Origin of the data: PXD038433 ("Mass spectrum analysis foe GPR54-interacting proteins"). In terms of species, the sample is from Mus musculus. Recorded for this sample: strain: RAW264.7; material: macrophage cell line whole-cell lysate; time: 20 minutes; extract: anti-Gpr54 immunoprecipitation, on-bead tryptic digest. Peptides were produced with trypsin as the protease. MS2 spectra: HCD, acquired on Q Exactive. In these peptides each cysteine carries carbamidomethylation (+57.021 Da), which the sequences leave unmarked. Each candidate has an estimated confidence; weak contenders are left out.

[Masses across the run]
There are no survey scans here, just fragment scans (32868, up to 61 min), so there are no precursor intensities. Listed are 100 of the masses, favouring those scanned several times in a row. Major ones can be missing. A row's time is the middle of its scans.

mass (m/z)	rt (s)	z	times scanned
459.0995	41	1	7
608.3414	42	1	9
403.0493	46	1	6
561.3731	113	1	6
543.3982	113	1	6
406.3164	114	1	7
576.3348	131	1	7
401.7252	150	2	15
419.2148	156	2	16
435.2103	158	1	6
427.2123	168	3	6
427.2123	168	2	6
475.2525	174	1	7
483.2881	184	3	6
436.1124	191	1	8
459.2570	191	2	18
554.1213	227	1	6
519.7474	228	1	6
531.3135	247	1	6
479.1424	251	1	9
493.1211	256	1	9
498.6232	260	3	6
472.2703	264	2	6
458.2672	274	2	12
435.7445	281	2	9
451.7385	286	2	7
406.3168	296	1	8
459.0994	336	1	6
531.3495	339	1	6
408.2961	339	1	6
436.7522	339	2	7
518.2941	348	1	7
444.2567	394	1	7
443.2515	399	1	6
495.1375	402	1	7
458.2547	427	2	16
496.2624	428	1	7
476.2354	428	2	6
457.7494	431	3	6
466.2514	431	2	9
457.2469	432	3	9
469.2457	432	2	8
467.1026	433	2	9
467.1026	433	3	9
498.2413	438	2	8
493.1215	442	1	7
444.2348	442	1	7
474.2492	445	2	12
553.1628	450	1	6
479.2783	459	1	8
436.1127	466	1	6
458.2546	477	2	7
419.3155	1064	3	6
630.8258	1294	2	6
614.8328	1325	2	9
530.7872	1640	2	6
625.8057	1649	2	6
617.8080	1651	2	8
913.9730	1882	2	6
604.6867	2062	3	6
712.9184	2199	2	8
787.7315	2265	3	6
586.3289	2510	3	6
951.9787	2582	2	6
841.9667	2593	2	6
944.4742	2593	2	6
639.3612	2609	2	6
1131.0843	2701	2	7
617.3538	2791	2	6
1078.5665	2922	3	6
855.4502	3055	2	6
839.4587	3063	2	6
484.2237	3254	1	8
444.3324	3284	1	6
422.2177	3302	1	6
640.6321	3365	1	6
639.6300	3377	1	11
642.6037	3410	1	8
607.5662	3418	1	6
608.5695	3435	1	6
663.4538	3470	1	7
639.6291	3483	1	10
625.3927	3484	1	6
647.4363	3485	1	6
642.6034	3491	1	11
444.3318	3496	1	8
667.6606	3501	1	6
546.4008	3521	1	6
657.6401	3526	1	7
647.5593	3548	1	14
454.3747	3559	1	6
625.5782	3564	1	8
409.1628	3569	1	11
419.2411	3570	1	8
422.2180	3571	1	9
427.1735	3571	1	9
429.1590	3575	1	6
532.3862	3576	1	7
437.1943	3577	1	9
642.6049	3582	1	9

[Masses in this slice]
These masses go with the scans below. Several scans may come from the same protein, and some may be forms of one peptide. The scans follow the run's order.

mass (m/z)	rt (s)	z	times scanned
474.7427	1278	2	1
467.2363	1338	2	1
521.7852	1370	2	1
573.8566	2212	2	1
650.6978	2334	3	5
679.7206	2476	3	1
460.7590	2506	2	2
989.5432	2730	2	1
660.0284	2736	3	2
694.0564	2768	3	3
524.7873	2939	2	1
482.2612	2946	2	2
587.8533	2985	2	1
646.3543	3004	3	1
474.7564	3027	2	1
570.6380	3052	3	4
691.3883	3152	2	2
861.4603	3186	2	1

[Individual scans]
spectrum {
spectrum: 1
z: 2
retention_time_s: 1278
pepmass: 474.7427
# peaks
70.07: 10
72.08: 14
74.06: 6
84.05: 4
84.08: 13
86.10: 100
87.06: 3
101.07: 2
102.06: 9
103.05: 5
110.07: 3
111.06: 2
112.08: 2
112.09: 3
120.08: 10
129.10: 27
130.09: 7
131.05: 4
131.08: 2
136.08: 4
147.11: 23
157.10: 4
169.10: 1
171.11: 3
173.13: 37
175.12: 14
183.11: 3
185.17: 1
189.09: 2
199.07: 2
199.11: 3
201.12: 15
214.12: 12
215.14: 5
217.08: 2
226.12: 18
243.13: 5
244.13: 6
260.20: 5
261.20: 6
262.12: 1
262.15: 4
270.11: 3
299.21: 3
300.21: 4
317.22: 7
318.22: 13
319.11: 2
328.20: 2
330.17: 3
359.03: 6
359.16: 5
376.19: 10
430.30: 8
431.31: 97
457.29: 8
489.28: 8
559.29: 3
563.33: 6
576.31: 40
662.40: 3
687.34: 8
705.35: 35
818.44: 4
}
Suggested sequence: [Carbamyl]-SLESINSR
Assignment confidence: probable
Peak labels: 84.05 (E-H2O immonium), 86.10 (L/I immonium), 87.06 (N immonium), 102.06 (E immonium), 103.05 (a1), 112.09 (R-NH3 immonium), 131.05 (b1), 175.12 (y1), 226.12 (b2-H2O), 244.13 (b2), 262.15 (y2), 330.17 (internal LES), 359.16 (y3-NH3), 376.19 (y3), 489.28 (y4), 576.31 (y5), 705.35 (y6), 818.44 (y7)

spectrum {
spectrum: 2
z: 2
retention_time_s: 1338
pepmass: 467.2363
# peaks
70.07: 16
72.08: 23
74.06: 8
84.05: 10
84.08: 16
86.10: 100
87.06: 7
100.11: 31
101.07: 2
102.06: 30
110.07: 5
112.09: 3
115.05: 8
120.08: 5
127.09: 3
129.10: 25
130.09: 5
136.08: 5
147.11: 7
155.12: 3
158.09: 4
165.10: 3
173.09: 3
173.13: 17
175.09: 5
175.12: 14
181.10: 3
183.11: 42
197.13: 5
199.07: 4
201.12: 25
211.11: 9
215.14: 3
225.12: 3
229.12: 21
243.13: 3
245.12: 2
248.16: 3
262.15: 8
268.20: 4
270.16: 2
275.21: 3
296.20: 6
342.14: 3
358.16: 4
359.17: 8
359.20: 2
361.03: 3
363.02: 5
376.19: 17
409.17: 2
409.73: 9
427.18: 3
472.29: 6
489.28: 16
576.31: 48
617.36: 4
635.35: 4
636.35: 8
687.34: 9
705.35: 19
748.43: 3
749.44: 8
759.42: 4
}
Compared with scan 1, the neutral mass is about 15.01 Da lighter. Shared peaks include that scan's y1, y2, y3, y4, y5 and y6. Shifted by that mass: that scan's b2 to 229.12.
Suggested sequence: [Formyl]-SLESINSR
Assignment confidence: probable
Peak labels: 84.05 (E-H2O immonium), 86.10 (L/I immonium), 87.06 (N immonium), 102.06 (E immonium), 112.09 (R-NH3 immonium), 158.09 (y1-NH3), 175.12 (y1), 201.12 (a2), 211.11 (b2-H2O), 215.14 (internal LE-CO), 225.12 (internal LE-H2O), 229.12 (b2), 243.13 (internal LE), 245.12 (y2-NH3), 262.15 (y2), 358.16 (b3), 359.17 (y3-NH3), 376.19 (y3), 427.18 (b4-H2O), 489.28 (y4), 576.31 (y5), 687.34 (y6-H2O), 705.35 (y6)

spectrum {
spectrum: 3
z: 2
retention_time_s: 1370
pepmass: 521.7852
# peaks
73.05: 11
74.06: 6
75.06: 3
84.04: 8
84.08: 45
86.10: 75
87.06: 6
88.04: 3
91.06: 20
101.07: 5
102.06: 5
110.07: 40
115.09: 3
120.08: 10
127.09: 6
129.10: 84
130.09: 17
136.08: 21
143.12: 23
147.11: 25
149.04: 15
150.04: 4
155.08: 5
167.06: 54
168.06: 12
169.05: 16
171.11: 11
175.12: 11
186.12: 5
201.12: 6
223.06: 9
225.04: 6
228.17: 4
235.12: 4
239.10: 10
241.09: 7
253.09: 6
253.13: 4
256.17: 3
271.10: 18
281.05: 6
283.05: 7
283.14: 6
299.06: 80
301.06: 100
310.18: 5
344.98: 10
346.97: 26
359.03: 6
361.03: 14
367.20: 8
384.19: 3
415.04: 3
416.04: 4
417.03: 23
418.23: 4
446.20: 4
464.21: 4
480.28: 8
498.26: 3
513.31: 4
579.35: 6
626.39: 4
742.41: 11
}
Suggested sequence: [Formyl]-SGKYVLGYK
Assignment confidence: possible
Next best: SGK[Formyl]YVLGYK (unlikely)
Peak labels (top candidate): 84.08 (K-NH3 immonium), 86.10 (L/I immonium), 88.04 (a1), 129.10 (y1-H2O), 130.09 (y1-NH3), 136.08 (Y immonium), 147.11 (y1), 283.14 (b3-H2O), 310.18 (y2), 367.20 (y3), 446.20 (b4-H2O), 464.21 (b4), 480.28 (y4), 579.35 (y5), 742.41 (y6)

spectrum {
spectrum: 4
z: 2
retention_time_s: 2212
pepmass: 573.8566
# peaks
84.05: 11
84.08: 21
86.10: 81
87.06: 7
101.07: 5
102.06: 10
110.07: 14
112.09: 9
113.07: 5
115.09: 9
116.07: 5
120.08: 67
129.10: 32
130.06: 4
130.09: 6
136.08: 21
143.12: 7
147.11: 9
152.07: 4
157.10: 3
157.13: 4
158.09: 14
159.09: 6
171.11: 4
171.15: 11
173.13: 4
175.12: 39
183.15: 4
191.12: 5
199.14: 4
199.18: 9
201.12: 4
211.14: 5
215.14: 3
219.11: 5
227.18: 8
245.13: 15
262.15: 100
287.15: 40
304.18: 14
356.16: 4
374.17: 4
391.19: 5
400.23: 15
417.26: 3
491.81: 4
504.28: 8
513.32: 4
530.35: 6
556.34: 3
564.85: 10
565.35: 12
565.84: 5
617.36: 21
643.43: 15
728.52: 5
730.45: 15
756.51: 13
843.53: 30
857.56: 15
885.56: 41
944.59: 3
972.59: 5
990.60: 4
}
Suggested sequence: FRLILIESR
Assignment confidence: confident
Peak labels: 84.05 (E-H2O immonium), 86.10 (L/I immonium), 102.06 (E immonium), 112.09 (R-NH3 immonium), 120.08 (F immonium), 158.09 (y1-NH3), 175.12 (y1), 199.18 (internal LI-CO), 227.18 (internal LI), 245.13 (y2-NH3), 262.15 (y2), 287.15 (b2-NH3), 304.18 (b2), 374.17 (y3-NH3), 391.19 (y3), 400.23 (b3-NH3), 417.26 (b3), 491.81 (y8-NH3++), 504.28 (y4), 513.32 (b4-NH3), 530.35 (b4), 564.85 (prec-H2O++), 565.35 (prec-H2O++ iso1), 617.36 (y5), 643.43 (b5), 728.52 (a6), 730.45 (y6), 756.51 (b6), 843.53 (y7), 857.56 (a7), 885.56 (b7), 944.59 (a8), 972.59 (b8)

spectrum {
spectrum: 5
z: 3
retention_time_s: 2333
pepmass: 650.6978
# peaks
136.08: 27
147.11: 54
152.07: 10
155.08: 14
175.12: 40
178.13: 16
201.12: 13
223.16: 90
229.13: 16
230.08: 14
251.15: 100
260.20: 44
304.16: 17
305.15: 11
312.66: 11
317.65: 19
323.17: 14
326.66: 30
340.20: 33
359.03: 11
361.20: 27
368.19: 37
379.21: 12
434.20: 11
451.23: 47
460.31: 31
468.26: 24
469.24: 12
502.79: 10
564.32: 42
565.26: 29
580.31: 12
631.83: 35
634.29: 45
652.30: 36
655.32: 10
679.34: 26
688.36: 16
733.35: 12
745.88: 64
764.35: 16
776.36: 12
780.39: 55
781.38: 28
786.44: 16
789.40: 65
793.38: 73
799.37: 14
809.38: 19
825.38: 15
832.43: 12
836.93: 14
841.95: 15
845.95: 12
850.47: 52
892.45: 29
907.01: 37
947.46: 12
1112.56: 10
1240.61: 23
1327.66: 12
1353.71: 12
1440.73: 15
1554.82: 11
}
Suggested sequence: HLQLAIRGDEELDSLIK
Assignment confidence: confident
Peak labels: 147.11 (y1), 201.12 (internal SL), 223.16 (a2), 251.15 (b2), 260.20 (y2), 361.20 (b3-H2O), 379.21 (b3), 460.31 (y4), 502.79 (b9++), 631.83 (b11++), 745.88 (b13++), 780.39 (b14-H2O++), 786.44 (y14++), 789.40 (b14++), 836.93 (b15-H2O++), 841.95 (y15-NH3++), 845.95 (b15++), 850.47 (y15++), 907.01 (y16++)

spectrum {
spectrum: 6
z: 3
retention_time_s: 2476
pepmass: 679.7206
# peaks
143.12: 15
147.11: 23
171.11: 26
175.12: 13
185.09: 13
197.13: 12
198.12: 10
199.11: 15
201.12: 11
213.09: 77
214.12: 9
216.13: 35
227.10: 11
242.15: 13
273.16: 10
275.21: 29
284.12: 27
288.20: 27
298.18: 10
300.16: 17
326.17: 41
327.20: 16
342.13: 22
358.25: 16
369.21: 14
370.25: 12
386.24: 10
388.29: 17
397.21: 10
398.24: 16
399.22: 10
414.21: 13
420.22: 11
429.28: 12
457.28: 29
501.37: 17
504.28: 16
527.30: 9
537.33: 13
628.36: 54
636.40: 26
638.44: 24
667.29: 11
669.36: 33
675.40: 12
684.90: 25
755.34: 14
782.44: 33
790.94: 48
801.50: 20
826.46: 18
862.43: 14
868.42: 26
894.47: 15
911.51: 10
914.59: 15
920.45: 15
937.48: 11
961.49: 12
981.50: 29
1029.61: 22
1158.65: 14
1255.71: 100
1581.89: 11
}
Suggested sequence: SKGLAPDLPEDLYHLIKK
Assignment confidence: confident
Peak labels: 143.12 (internal GL-CO), 147.11 (y1), 171.11 (internal GL), 185.09 (internal PD-CO), 198.12 (b2-H2O), 199.11 (b2-NH3), 213.09 (internal PD), 216.13 (b2), 227.10 (internal PE), 242.15 (internal GLA), 273.16 (b3), 275.21 (y2), 284.12 (internal APD), 326.17 (internal PDL), 342.13 (internal PED), 358.25 (a4), 369.21 (b4-NH3), 370.25 (internal KGLA), 386.24 (b4), 388.29 (y3), 397.21 (internal LAPD), 414.21 (internal LYH), 429.28 (a5), 457.28 (b5), 501.37 (y4), 527.30 (internal LYHL), 628.36 (y10++), 638.44 (y5), 669.36 (b7), 684.90 (y11++), 755.34 (internal PEDLYH), 782.44 (b8), 790.94 (y13++), 801.50 (y6), 826.46 (y14++), 911.51 (y16++), 914.59 (y7), 1029.61 (y8), 1158.65 (y9), 1255.71 (y10)

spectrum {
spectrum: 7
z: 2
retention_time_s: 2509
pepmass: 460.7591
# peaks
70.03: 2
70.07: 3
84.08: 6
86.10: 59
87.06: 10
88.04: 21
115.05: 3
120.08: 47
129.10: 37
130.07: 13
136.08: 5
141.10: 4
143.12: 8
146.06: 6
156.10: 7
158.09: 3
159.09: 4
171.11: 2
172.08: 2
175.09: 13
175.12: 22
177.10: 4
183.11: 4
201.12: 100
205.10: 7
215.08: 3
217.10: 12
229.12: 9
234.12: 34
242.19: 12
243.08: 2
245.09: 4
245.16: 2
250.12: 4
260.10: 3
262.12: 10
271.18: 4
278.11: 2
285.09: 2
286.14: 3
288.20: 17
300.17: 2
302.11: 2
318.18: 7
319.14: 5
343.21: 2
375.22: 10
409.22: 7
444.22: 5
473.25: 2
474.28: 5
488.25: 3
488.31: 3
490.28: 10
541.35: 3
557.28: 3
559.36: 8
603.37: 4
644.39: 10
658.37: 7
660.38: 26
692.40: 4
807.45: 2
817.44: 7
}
Suggested sequence: DIGFIKLD
Assignment confidence: possible
Peak labels: 84.08 (K-NH3 immonium), 86.10 (L/I immonium), 88.04 (a1), 120.08 (F immonium), 201.12 (a2), 229.12 (b2), 286.14 (b3), 318.18 (internal IGF), 375.22 (y3), 488.31 (y4), 692.40 (y6)

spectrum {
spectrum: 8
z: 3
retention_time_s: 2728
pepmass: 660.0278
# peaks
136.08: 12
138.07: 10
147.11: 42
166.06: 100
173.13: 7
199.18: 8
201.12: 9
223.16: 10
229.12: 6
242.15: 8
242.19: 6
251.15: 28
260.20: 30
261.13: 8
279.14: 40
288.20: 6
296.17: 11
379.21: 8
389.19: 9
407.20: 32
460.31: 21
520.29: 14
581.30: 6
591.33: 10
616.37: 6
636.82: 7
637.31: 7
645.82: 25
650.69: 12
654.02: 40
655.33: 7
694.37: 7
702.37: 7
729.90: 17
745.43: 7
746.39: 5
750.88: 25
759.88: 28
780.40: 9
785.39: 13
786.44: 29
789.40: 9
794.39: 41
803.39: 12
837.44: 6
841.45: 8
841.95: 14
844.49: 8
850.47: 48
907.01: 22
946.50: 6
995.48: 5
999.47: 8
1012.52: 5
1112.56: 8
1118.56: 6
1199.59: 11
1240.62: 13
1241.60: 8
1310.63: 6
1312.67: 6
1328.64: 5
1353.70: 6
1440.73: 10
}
Against scan 5, this peptide measures about 27.99 Da heavier. Recurring here: that scan's y1, y2, y4, y14++, y15++ and y16++. Moved by the same mass, divided by the ion's charge: scan 5's b2 to 279.14, b3 to 407.20, b11++ to 645.82, b13++ to 759.88, b14++ to 803.39.
Suggested sequence: [Formyl]-HLQLAIRGDEELDSLIK
Assignment confidence: probable
Peak labels: 138.07 (a1), 147.11 (y1), 166.06 (b1), 173.13 (internal SL-CO), 201.12 (internal SL), 229.12 (internal LD), 242.15 (internal LQ), 242.19 (y2-H2O), 251.15 (a2), 260.20 (y2), 261.13 (b2-H2O), 279.14 (b2), 379.21 (a3), 389.19 (b3-H2O), 407.20 (b3), 460.31 (y4), 520.29 (b4), 581.30 (b10++), 591.33 (b5), 636.82 (b11-H2O++), 637.31 (b11-NH3++), 645.82 (b11++), 654.02 (prec-H2O+++), 694.37 (y12++), 702.37 (b12++), 729.90 (y13++), 750.88 (b13-H2O++), 759.88 (b13++), 786.44 (y14++), 794.39 (b14-H2O++), 803.39 (b14++), 841.45 (y15-H2O++), 841.95 (y15-NH3++), 850.47 (y15++), 907.01 (y16++), 946.50 (y8), 1118.56 (y10)

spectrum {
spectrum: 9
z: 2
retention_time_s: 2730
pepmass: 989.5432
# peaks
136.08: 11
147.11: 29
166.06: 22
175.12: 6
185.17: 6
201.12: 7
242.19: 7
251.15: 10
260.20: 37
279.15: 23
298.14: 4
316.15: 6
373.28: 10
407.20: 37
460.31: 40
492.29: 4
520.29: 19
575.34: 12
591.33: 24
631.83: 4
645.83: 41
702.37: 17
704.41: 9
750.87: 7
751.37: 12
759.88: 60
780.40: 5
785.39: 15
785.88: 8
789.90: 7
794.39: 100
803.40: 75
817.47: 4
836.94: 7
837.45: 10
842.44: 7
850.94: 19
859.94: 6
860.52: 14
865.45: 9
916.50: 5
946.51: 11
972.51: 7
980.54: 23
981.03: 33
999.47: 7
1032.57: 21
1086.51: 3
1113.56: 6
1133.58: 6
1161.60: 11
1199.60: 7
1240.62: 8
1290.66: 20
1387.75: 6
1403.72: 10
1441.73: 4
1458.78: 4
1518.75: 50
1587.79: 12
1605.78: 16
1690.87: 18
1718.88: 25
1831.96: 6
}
The same neutral mass as scan 8, at another charge and at about the same time. Shared peaks include scan 8's b11++, b12++, b13++, b14++, y1, y2, y4 and y8.
Suggested sequence: [Formyl]-HLQLAIRGDEELDSLIK
Assignment confidence: probable
Peak labels: 147.11 (y1), 166.06 (b1), 201.12 (internal SL), 242.19 (y2-H2O), 251.15 (a2), 260.20 (y2), 279.15 (b2), 298.14 (internal LDS-H2O), 316.15 (internal LDS), 373.28 (y3), 407.20 (b3), 460.31 (y4), 492.29 (a4), 520.29 (b4), 575.34 (y5), 591.33 (b5), 645.83 (b11++), 702.37 (b12++), 704.41 (b6), 750.87 (b13-H2O++), 751.37 (b13-NH3++), 759.88 (b13++), 794.39 (b14-H2O++), 803.40 (b14++), 817.47 (y7), 850.94 (b15-H2O++), 859.94 (b15++), 946.51 (y8), 980.54 (prec-H2O++), 981.03 (prec-NH3++), 1032.57 (b9), 1161.60 (b10), 1387.75 (y12), 1403.72 (b12), 1458.78 (y13), 1518.75 (b13), 1605.78 (b14), 1690.87 (a15), 1718.88 (b15), 1831.96 (b16)

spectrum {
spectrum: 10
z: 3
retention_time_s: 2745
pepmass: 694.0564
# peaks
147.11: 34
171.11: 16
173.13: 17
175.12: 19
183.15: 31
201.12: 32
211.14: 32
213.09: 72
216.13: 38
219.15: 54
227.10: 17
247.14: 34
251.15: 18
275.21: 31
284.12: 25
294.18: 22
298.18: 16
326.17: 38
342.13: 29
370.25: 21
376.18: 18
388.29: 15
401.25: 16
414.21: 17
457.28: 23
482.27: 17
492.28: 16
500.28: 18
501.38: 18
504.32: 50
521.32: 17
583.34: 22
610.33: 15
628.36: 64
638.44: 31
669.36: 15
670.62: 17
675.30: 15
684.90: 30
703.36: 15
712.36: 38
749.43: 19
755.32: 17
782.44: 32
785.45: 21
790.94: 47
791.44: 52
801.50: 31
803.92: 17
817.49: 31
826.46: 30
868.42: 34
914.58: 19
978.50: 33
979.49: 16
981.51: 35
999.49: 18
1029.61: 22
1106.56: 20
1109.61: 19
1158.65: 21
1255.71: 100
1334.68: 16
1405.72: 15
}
Compared with scan 6, this peptide measures about 43.01 Da heavier. Recurring here: that scan's y7, y8, y9, y10, y10++, y11++, y13++ and y14++. Shifted by that mass: scan 6's b5 to 500.28, b7 to 712.36.
Suggested sequence: [Carbamyl]-SKGLAPDLPEDLYHLIKK
Assignment confidence: possible
Peak labels: 147.11 (y1), 275.21 (y2), 284.12 (internal APD), 326.17 (internal PDL), 342.13 (internal PED), 370.25 (internal KGLA), 388.29 (y3), 401.25 (y6++), 414.21 (internal LYH), 482.27 (b5-H2O), 500.28 (b5), 501.38 (y4), 628.36 (y10++), 638.44 (y5), 684.90 (y11++), 712.36 (b7), 790.94 (y13++), 791.44 (y13++ iso1), 801.50 (y6), 826.46 (y14++), 914.58 (y7), 1029.61 (y8), 1158.65 (y9), 1255.71 (y10)

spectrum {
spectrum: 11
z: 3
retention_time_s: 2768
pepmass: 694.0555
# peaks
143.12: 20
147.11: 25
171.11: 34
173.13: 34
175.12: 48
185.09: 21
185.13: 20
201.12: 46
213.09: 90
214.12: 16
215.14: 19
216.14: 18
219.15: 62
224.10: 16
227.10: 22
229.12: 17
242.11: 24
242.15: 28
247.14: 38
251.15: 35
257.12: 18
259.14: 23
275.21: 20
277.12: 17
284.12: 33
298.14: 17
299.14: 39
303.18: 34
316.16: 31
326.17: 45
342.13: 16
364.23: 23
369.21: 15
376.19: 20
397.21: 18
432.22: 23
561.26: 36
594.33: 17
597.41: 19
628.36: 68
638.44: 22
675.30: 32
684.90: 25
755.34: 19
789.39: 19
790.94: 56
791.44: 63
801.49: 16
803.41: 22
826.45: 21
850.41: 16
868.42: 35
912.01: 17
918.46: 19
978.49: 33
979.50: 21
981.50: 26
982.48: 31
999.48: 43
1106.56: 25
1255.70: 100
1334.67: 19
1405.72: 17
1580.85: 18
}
Against scan 6, this peptide measures about 43.00 Da heavier. The peaks in common include scan 6's y2, y5, y6, y10, y10++, y11++, y13++ and y14++. Moved by the same mass: that scan's b2 to 259.14, b3 to 316.16.
Suggested sequence: SK[Carbamyl]GLAPDLPEDLYHLIKK
Assignment confidence: likely
Next best: [Carbamyl]-SKGLAPDLPEDLYHLIKK (unlikely)
Peak labels (top candidate): 147.11 (y1), 242.11 (b2-NH3), 242.15 (internal GLA), 259.14 (b2), 275.21 (y2), 284.12 (internal APD), 299.14 (b3-NH3), 316.16 (b3), 326.17 (internal PDL), 342.13 (internal PED), 364.23 (internal HLI), 397.21 (internal LAPD), 628.36 (y10++), 638.44 (y5), 684.90 (y11++), 755.34 (internal PEDLYH), 790.94 (y13++), 791.44 (y13++ iso1), 801.49 (y6), 826.45 (y14++), 1255.70 (y10), 1580.85 (y13)

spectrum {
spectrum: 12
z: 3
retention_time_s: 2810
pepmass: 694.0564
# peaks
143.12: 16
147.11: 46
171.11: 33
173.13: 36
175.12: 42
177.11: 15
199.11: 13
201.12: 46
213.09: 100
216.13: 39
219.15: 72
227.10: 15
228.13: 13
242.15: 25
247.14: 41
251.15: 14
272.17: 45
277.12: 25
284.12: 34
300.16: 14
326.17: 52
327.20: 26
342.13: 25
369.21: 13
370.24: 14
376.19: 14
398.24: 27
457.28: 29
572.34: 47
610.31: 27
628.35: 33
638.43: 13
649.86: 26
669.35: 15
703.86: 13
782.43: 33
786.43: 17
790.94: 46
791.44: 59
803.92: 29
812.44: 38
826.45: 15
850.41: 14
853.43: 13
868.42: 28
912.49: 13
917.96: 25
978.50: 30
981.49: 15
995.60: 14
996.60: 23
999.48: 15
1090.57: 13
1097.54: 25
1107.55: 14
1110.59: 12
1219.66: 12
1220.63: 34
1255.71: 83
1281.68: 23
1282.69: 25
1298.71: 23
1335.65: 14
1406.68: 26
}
Suggested sequence: no peptide assigned

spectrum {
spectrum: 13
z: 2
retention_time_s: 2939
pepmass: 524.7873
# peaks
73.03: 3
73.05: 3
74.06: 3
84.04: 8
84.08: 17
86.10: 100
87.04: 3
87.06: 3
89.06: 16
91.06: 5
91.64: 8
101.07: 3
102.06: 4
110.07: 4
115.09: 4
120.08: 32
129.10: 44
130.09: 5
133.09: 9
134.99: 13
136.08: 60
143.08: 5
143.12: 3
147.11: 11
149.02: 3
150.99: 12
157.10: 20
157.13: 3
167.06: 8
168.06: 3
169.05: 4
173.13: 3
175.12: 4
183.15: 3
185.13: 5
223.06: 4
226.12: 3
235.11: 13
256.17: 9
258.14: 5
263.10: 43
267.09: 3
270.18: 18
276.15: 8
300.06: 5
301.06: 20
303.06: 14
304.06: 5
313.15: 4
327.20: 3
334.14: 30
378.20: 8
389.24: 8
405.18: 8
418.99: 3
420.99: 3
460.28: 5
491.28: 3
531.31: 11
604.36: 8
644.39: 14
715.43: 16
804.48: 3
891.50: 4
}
Suggested sequence: [Formyl]-AYAALAALEK
Assignment confidence: probable
Peak labels: 84.04 (E-H2O immonium), 84.08 (K-NH3 immonium), 86.10 (L/I immonium), 102.06 (E immonium), 115.09 (internal AA-CO), 129.10 (y1-H2O), 130.09 (y1-NH3), 136.08 (Y immonium), 143.08 (internal AA), 147.11 (y1), 157.13 (internal AL-CO), 185.13 (internal AL), 235.11 (a2), 256.17 (internal AAL), 258.14 (y2-H2O), 263.10 (b2), 276.15 (y2), 327.20 (internal AALA), 334.14 (b3), 389.24 (y3), 405.18 (b4), 460.28 (y4), 531.31 (y5), 644.39 (y6), 715.43 (y7)

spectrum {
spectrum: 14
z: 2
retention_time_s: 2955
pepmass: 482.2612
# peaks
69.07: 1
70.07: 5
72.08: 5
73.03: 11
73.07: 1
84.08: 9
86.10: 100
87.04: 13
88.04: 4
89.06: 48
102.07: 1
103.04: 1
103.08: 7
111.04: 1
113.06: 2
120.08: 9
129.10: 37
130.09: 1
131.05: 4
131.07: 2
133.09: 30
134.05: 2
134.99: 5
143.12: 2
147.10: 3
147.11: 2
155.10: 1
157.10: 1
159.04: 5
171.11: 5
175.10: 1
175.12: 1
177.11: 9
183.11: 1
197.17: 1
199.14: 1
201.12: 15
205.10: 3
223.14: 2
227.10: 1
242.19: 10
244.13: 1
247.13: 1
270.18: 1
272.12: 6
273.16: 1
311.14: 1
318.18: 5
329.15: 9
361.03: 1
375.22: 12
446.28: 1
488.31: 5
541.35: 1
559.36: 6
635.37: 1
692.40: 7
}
Suggested sequence: [Carbamyl]-DIGFIKLD
Assignment confidence: likely
Peak labels: 84.08 (K-NH3 immonium), 86.10 (L/I immonium), 88.04 (D immonium), 120.08 (F immonium), 131.05 (a1), 134.05 (y1), 159.04 (b1), 244.13 (a2), 247.13 (y2), 272.12 (b2), 311.14 (b3-H2O), 318.18 (internal IGF), 329.15 (b3), 375.22 (y3), 446.28 (internal GFIK), 488.31 (y4), 635.37 (y5), 692.40 (y6)

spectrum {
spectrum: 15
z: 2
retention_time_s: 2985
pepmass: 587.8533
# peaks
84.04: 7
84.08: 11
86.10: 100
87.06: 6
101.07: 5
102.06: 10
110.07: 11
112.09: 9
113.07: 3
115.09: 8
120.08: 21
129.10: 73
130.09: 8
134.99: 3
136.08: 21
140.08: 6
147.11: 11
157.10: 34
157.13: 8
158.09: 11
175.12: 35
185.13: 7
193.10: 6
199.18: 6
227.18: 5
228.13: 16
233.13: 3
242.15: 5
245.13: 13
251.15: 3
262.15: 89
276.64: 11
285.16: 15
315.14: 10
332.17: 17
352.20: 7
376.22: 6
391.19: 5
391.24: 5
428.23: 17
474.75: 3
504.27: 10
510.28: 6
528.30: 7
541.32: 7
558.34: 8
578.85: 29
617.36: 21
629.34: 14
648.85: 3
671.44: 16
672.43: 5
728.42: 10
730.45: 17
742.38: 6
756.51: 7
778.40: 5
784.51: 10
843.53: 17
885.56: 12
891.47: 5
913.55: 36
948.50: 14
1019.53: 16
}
Compared with scan 4, the neutral mass is about 27.99 Da heavier. Shared peaks include that scan's y1, y2, y3, y4, y5, y6 and y7. Moved by the same mass: that scan's b2 to 332.17, b4 to 558.34, b6 to 784.51, b7 to 913.55.
Suggested sequence: [Formyl]-FRLILIESR
Assignment confidence: probable
Peak labels: 84.04 (E-H2O immonium), 86.10 (L/I immonium), 102.06 (E immonium), 112.09 (R-NH3 immonium), 120.08 (F immonium), 158.09 (y1-NH3), 175.12 (y1), 199.18 (internal LI-CO), 227.18 (internal LI), 245.13 (y2-NH3), 262.15 (y2), 315.14 (b2-NH3), 332.17 (b2), 391.19 (y3), 428.23 (b3-NH3), 504.27 (y4), 541.32 (b4-NH3), 558.34 (b4), 578.85 (prec-H2O++), 617.36 (y5), 730.45 (y6), 756.51 (a6), 784.51 (b6), 843.53 (y7), 885.56 (a7), 913.55 (b7)

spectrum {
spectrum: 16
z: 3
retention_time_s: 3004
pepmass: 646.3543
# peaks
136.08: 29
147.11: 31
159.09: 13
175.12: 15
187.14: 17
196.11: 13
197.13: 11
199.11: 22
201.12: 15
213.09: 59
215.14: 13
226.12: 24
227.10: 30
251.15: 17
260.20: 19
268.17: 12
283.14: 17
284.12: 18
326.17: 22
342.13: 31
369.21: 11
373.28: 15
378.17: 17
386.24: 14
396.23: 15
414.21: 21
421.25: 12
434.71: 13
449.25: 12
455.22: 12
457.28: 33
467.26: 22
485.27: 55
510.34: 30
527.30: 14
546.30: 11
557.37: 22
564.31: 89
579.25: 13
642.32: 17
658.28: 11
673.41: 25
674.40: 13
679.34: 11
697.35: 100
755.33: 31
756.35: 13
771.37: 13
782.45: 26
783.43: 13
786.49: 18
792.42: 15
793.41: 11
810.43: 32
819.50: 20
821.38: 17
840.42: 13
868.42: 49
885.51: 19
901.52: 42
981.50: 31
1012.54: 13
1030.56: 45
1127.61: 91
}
Suggested sequence: [Formyl]-SKGLAPDLPEDLYHLIK
Assignment confidence: probable
Peak labels: 136.08 (Y immonium), 147.11 (y1), 187.14 (y3++), 199.11 (b4-NH3++), 213.09 (internal PD), 226.12 (b2-H2O), 227.10 (b2-NH3), 251.15 (internal HL), 260.20 (y2), 283.14 (b3-H2O), 284.12 (b3-NH3), 326.17 (internal PDL), 342.13 (internal PED), 373.28 (y3), 396.23 (b4-H2O), 414.21 (internal LYH), 455.22 (internal DLPE), 457.28 (a5), 467.26 (b5-H2O), 485.27 (b5), 510.34 (y4), 527.30 (internal LYHL), 546.30 (y14+++), 564.31 (y9++), 679.34 (b7-H2O), 697.35 (b7), 782.45 (a8), 786.49 (y6), 792.42 (b8-H2O), 793.41 (b8-NH3), 810.43 (b8), 901.52 (y7), 1012.54 (y8-H2O), 1030.56 (y8), 1127.61 (y9)

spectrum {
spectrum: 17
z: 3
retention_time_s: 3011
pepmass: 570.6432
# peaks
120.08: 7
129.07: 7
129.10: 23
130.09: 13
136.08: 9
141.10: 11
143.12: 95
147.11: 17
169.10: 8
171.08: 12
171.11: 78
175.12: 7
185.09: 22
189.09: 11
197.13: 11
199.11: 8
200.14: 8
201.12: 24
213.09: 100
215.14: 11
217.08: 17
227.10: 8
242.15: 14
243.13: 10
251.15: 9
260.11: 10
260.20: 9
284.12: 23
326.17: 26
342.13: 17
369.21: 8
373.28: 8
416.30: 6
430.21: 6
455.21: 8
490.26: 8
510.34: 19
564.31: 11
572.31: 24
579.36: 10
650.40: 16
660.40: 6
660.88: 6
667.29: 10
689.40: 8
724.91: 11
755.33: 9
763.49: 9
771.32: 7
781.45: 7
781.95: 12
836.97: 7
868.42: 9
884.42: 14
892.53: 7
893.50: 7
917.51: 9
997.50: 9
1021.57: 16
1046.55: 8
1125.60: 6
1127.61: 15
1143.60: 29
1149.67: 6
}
Suggested sequence: unidentified

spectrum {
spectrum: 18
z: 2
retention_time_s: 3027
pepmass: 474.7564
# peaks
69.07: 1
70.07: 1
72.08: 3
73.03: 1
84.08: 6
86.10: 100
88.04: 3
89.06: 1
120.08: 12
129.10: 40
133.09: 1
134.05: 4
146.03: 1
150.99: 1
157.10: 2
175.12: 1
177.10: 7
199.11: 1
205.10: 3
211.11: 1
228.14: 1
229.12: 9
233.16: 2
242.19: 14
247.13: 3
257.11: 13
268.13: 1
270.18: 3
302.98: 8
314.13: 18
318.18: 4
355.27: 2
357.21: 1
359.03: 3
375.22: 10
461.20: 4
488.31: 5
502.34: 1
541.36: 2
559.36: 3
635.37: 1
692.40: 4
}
Suggested sequence: [Formyl]-DIGFIKLD
Assignment confidence: probable
Peak labels: 84.08 (K-NH3 immonium), 86.10 (L/I immonium), 88.04 (D immonium), 120.08 (F immonium), 134.05 (y1), 177.10 (internal GF-CO), 205.10 (internal GF), 229.12 (a2), 242.19 (internal IK), 247.13 (y2), 257.11 (b2), 314.13 (b3), 318.18 (internal IGF), 355.27 (internal IKL), 357.21 (y3-H2O), 375.22 (y3), 461.20 (b4), 488.31 (y4), 502.34 (internal FIKL), 635.37 (y5), 692.40 (y6)

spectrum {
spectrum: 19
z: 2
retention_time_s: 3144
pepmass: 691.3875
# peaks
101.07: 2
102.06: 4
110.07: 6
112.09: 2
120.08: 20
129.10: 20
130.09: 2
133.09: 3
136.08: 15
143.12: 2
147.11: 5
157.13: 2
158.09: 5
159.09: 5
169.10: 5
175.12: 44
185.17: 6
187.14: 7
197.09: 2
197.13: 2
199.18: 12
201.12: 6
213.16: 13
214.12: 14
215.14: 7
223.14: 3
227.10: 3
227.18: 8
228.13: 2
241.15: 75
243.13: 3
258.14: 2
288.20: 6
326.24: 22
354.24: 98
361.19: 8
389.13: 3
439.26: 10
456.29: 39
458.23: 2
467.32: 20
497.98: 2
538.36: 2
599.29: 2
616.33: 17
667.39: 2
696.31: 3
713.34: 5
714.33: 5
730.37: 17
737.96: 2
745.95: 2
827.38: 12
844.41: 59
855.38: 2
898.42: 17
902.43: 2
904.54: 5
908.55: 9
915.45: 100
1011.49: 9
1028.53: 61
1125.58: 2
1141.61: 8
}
Suggested sequence: [Formyl]-LVILANNCPALR
Assignment confidence: probable
Peak labels: 112.09 (R-NH3 immonium), 158.09 (y1-NH3), 169.10 (internal PA), 175.12 (y1), 199.18 (internal IL-CO), 213.16 (a2), 223.14 (b2-H2O), 227.18 (internal IL), 241.15 (b2), 288.20 (y2), 326.24 (a3), 354.24 (b3), 389.13 (internal NNC), 439.26 (y4-NH3), 456.29 (y4), 458.23 (y8++), 467.32 (b4), 538.36 (b5), 599.29 (y5-NH3), 616.33 (y5), 713.34 (y6-NH3), 730.37 (y6), 827.38 (y7-NH3), 844.41 (y7), 898.42 (y8-NH3), 915.45 (y8), 1028.53 (y9), 1141.61 (y10)

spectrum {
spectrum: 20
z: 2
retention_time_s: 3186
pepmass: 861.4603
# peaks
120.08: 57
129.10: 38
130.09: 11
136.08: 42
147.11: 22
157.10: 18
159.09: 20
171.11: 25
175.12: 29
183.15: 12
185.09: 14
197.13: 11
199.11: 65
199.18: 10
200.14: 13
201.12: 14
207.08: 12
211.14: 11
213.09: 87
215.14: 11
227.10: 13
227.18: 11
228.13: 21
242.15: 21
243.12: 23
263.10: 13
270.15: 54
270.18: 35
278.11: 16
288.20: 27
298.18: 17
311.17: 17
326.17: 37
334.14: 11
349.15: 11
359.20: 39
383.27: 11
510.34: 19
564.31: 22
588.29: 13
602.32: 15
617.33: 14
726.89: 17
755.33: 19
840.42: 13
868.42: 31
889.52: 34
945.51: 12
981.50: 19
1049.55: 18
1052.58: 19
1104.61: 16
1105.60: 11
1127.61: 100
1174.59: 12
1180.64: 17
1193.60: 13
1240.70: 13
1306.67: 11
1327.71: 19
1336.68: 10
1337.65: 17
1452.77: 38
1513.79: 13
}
Suggested sequence: [Formyl]-GLAPDLPEDLYHLIK
Assignment confidence: unlikely
Peak labels: 129.10 (y1-H2O), 130.09 (y1-NH3), 136.08 (Y immonium), 147.11 (y1), 171.11 (a2), 199.11 (b2), 242.15 (a3), 270.15 (b3), 326.17 (internal PDL), 510.34 (y4), 564.31 (y9++), 726.89 (y12++), 1127.61 (y9), 1240.70 (y10), 1452.77 (y12)

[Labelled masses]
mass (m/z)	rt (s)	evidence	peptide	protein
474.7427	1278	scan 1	[Carbamyl]-SLESINSR	Rpl30
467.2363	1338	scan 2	[Formyl]-SLESINSR	Rpl30
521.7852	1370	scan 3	[Formyl]-SGKYVLGYK (uncertain)	Rpl30, if the peptide is right
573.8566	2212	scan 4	FRLILIESR	Rps13
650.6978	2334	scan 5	HLQLAIRGDEELDSLIK	H2az1 (or a close relative)
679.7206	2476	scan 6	SKGLAPDLPEDLYHLIKK	Rps13
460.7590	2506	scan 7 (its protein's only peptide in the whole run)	DIGFIKLD (uncertain)	Rps29, if the peptide is right (rests on one peptide)
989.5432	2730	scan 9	[Formyl]-HLQLAIRGDEELDSLIK	H2az1 (or a close relative)
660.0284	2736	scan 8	[Formyl]-HLQLAIRGDEELDSLIK	H2az1 (or a close relative)
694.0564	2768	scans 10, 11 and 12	SK[Carbamyl]GLAPDLPEDLYHLIKK (site uncertain)	Rps13
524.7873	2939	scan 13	[Formyl]-AYAALAALEK	Ilf3
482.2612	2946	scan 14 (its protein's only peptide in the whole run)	[Carbamyl]-DIGFIKLD (uncertain)	Rps29, if the peptide is right (rests on one peptide)
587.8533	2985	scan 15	[Formyl]-FRLILIESR	Rps13
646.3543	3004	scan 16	[Formyl]-SKGLAPDLPEDLYHLIK	Rps13
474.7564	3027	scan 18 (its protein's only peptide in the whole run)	[Formyl]-DIGFIKLD	Rps29 (rests on one peptide)
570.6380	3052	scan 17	unknown	-
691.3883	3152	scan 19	[Formyl]-LVILANNCPALR	Rpl30
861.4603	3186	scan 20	[Formyl]-GLAPDLPEDLYHLIK (only a guess)	Rps13, if the peptide is right

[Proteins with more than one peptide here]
- Scans 1, 2 and 19: 2 peptides of Large ribosomal subunit protein eL30 (Rpl30, P62889). These scans cover residues 10-17 and 45-56 of its 115 residues. Scan 3 may belong here too.
- Scans 4, 6, 11, 15 and 16: 3 peptides of Small ribosomal subunit protein uS15 (Rps13, P62301). These scans cover residues 77-94 and 113-121 of its 151 residues. Scans 10 and 20 may belong here too.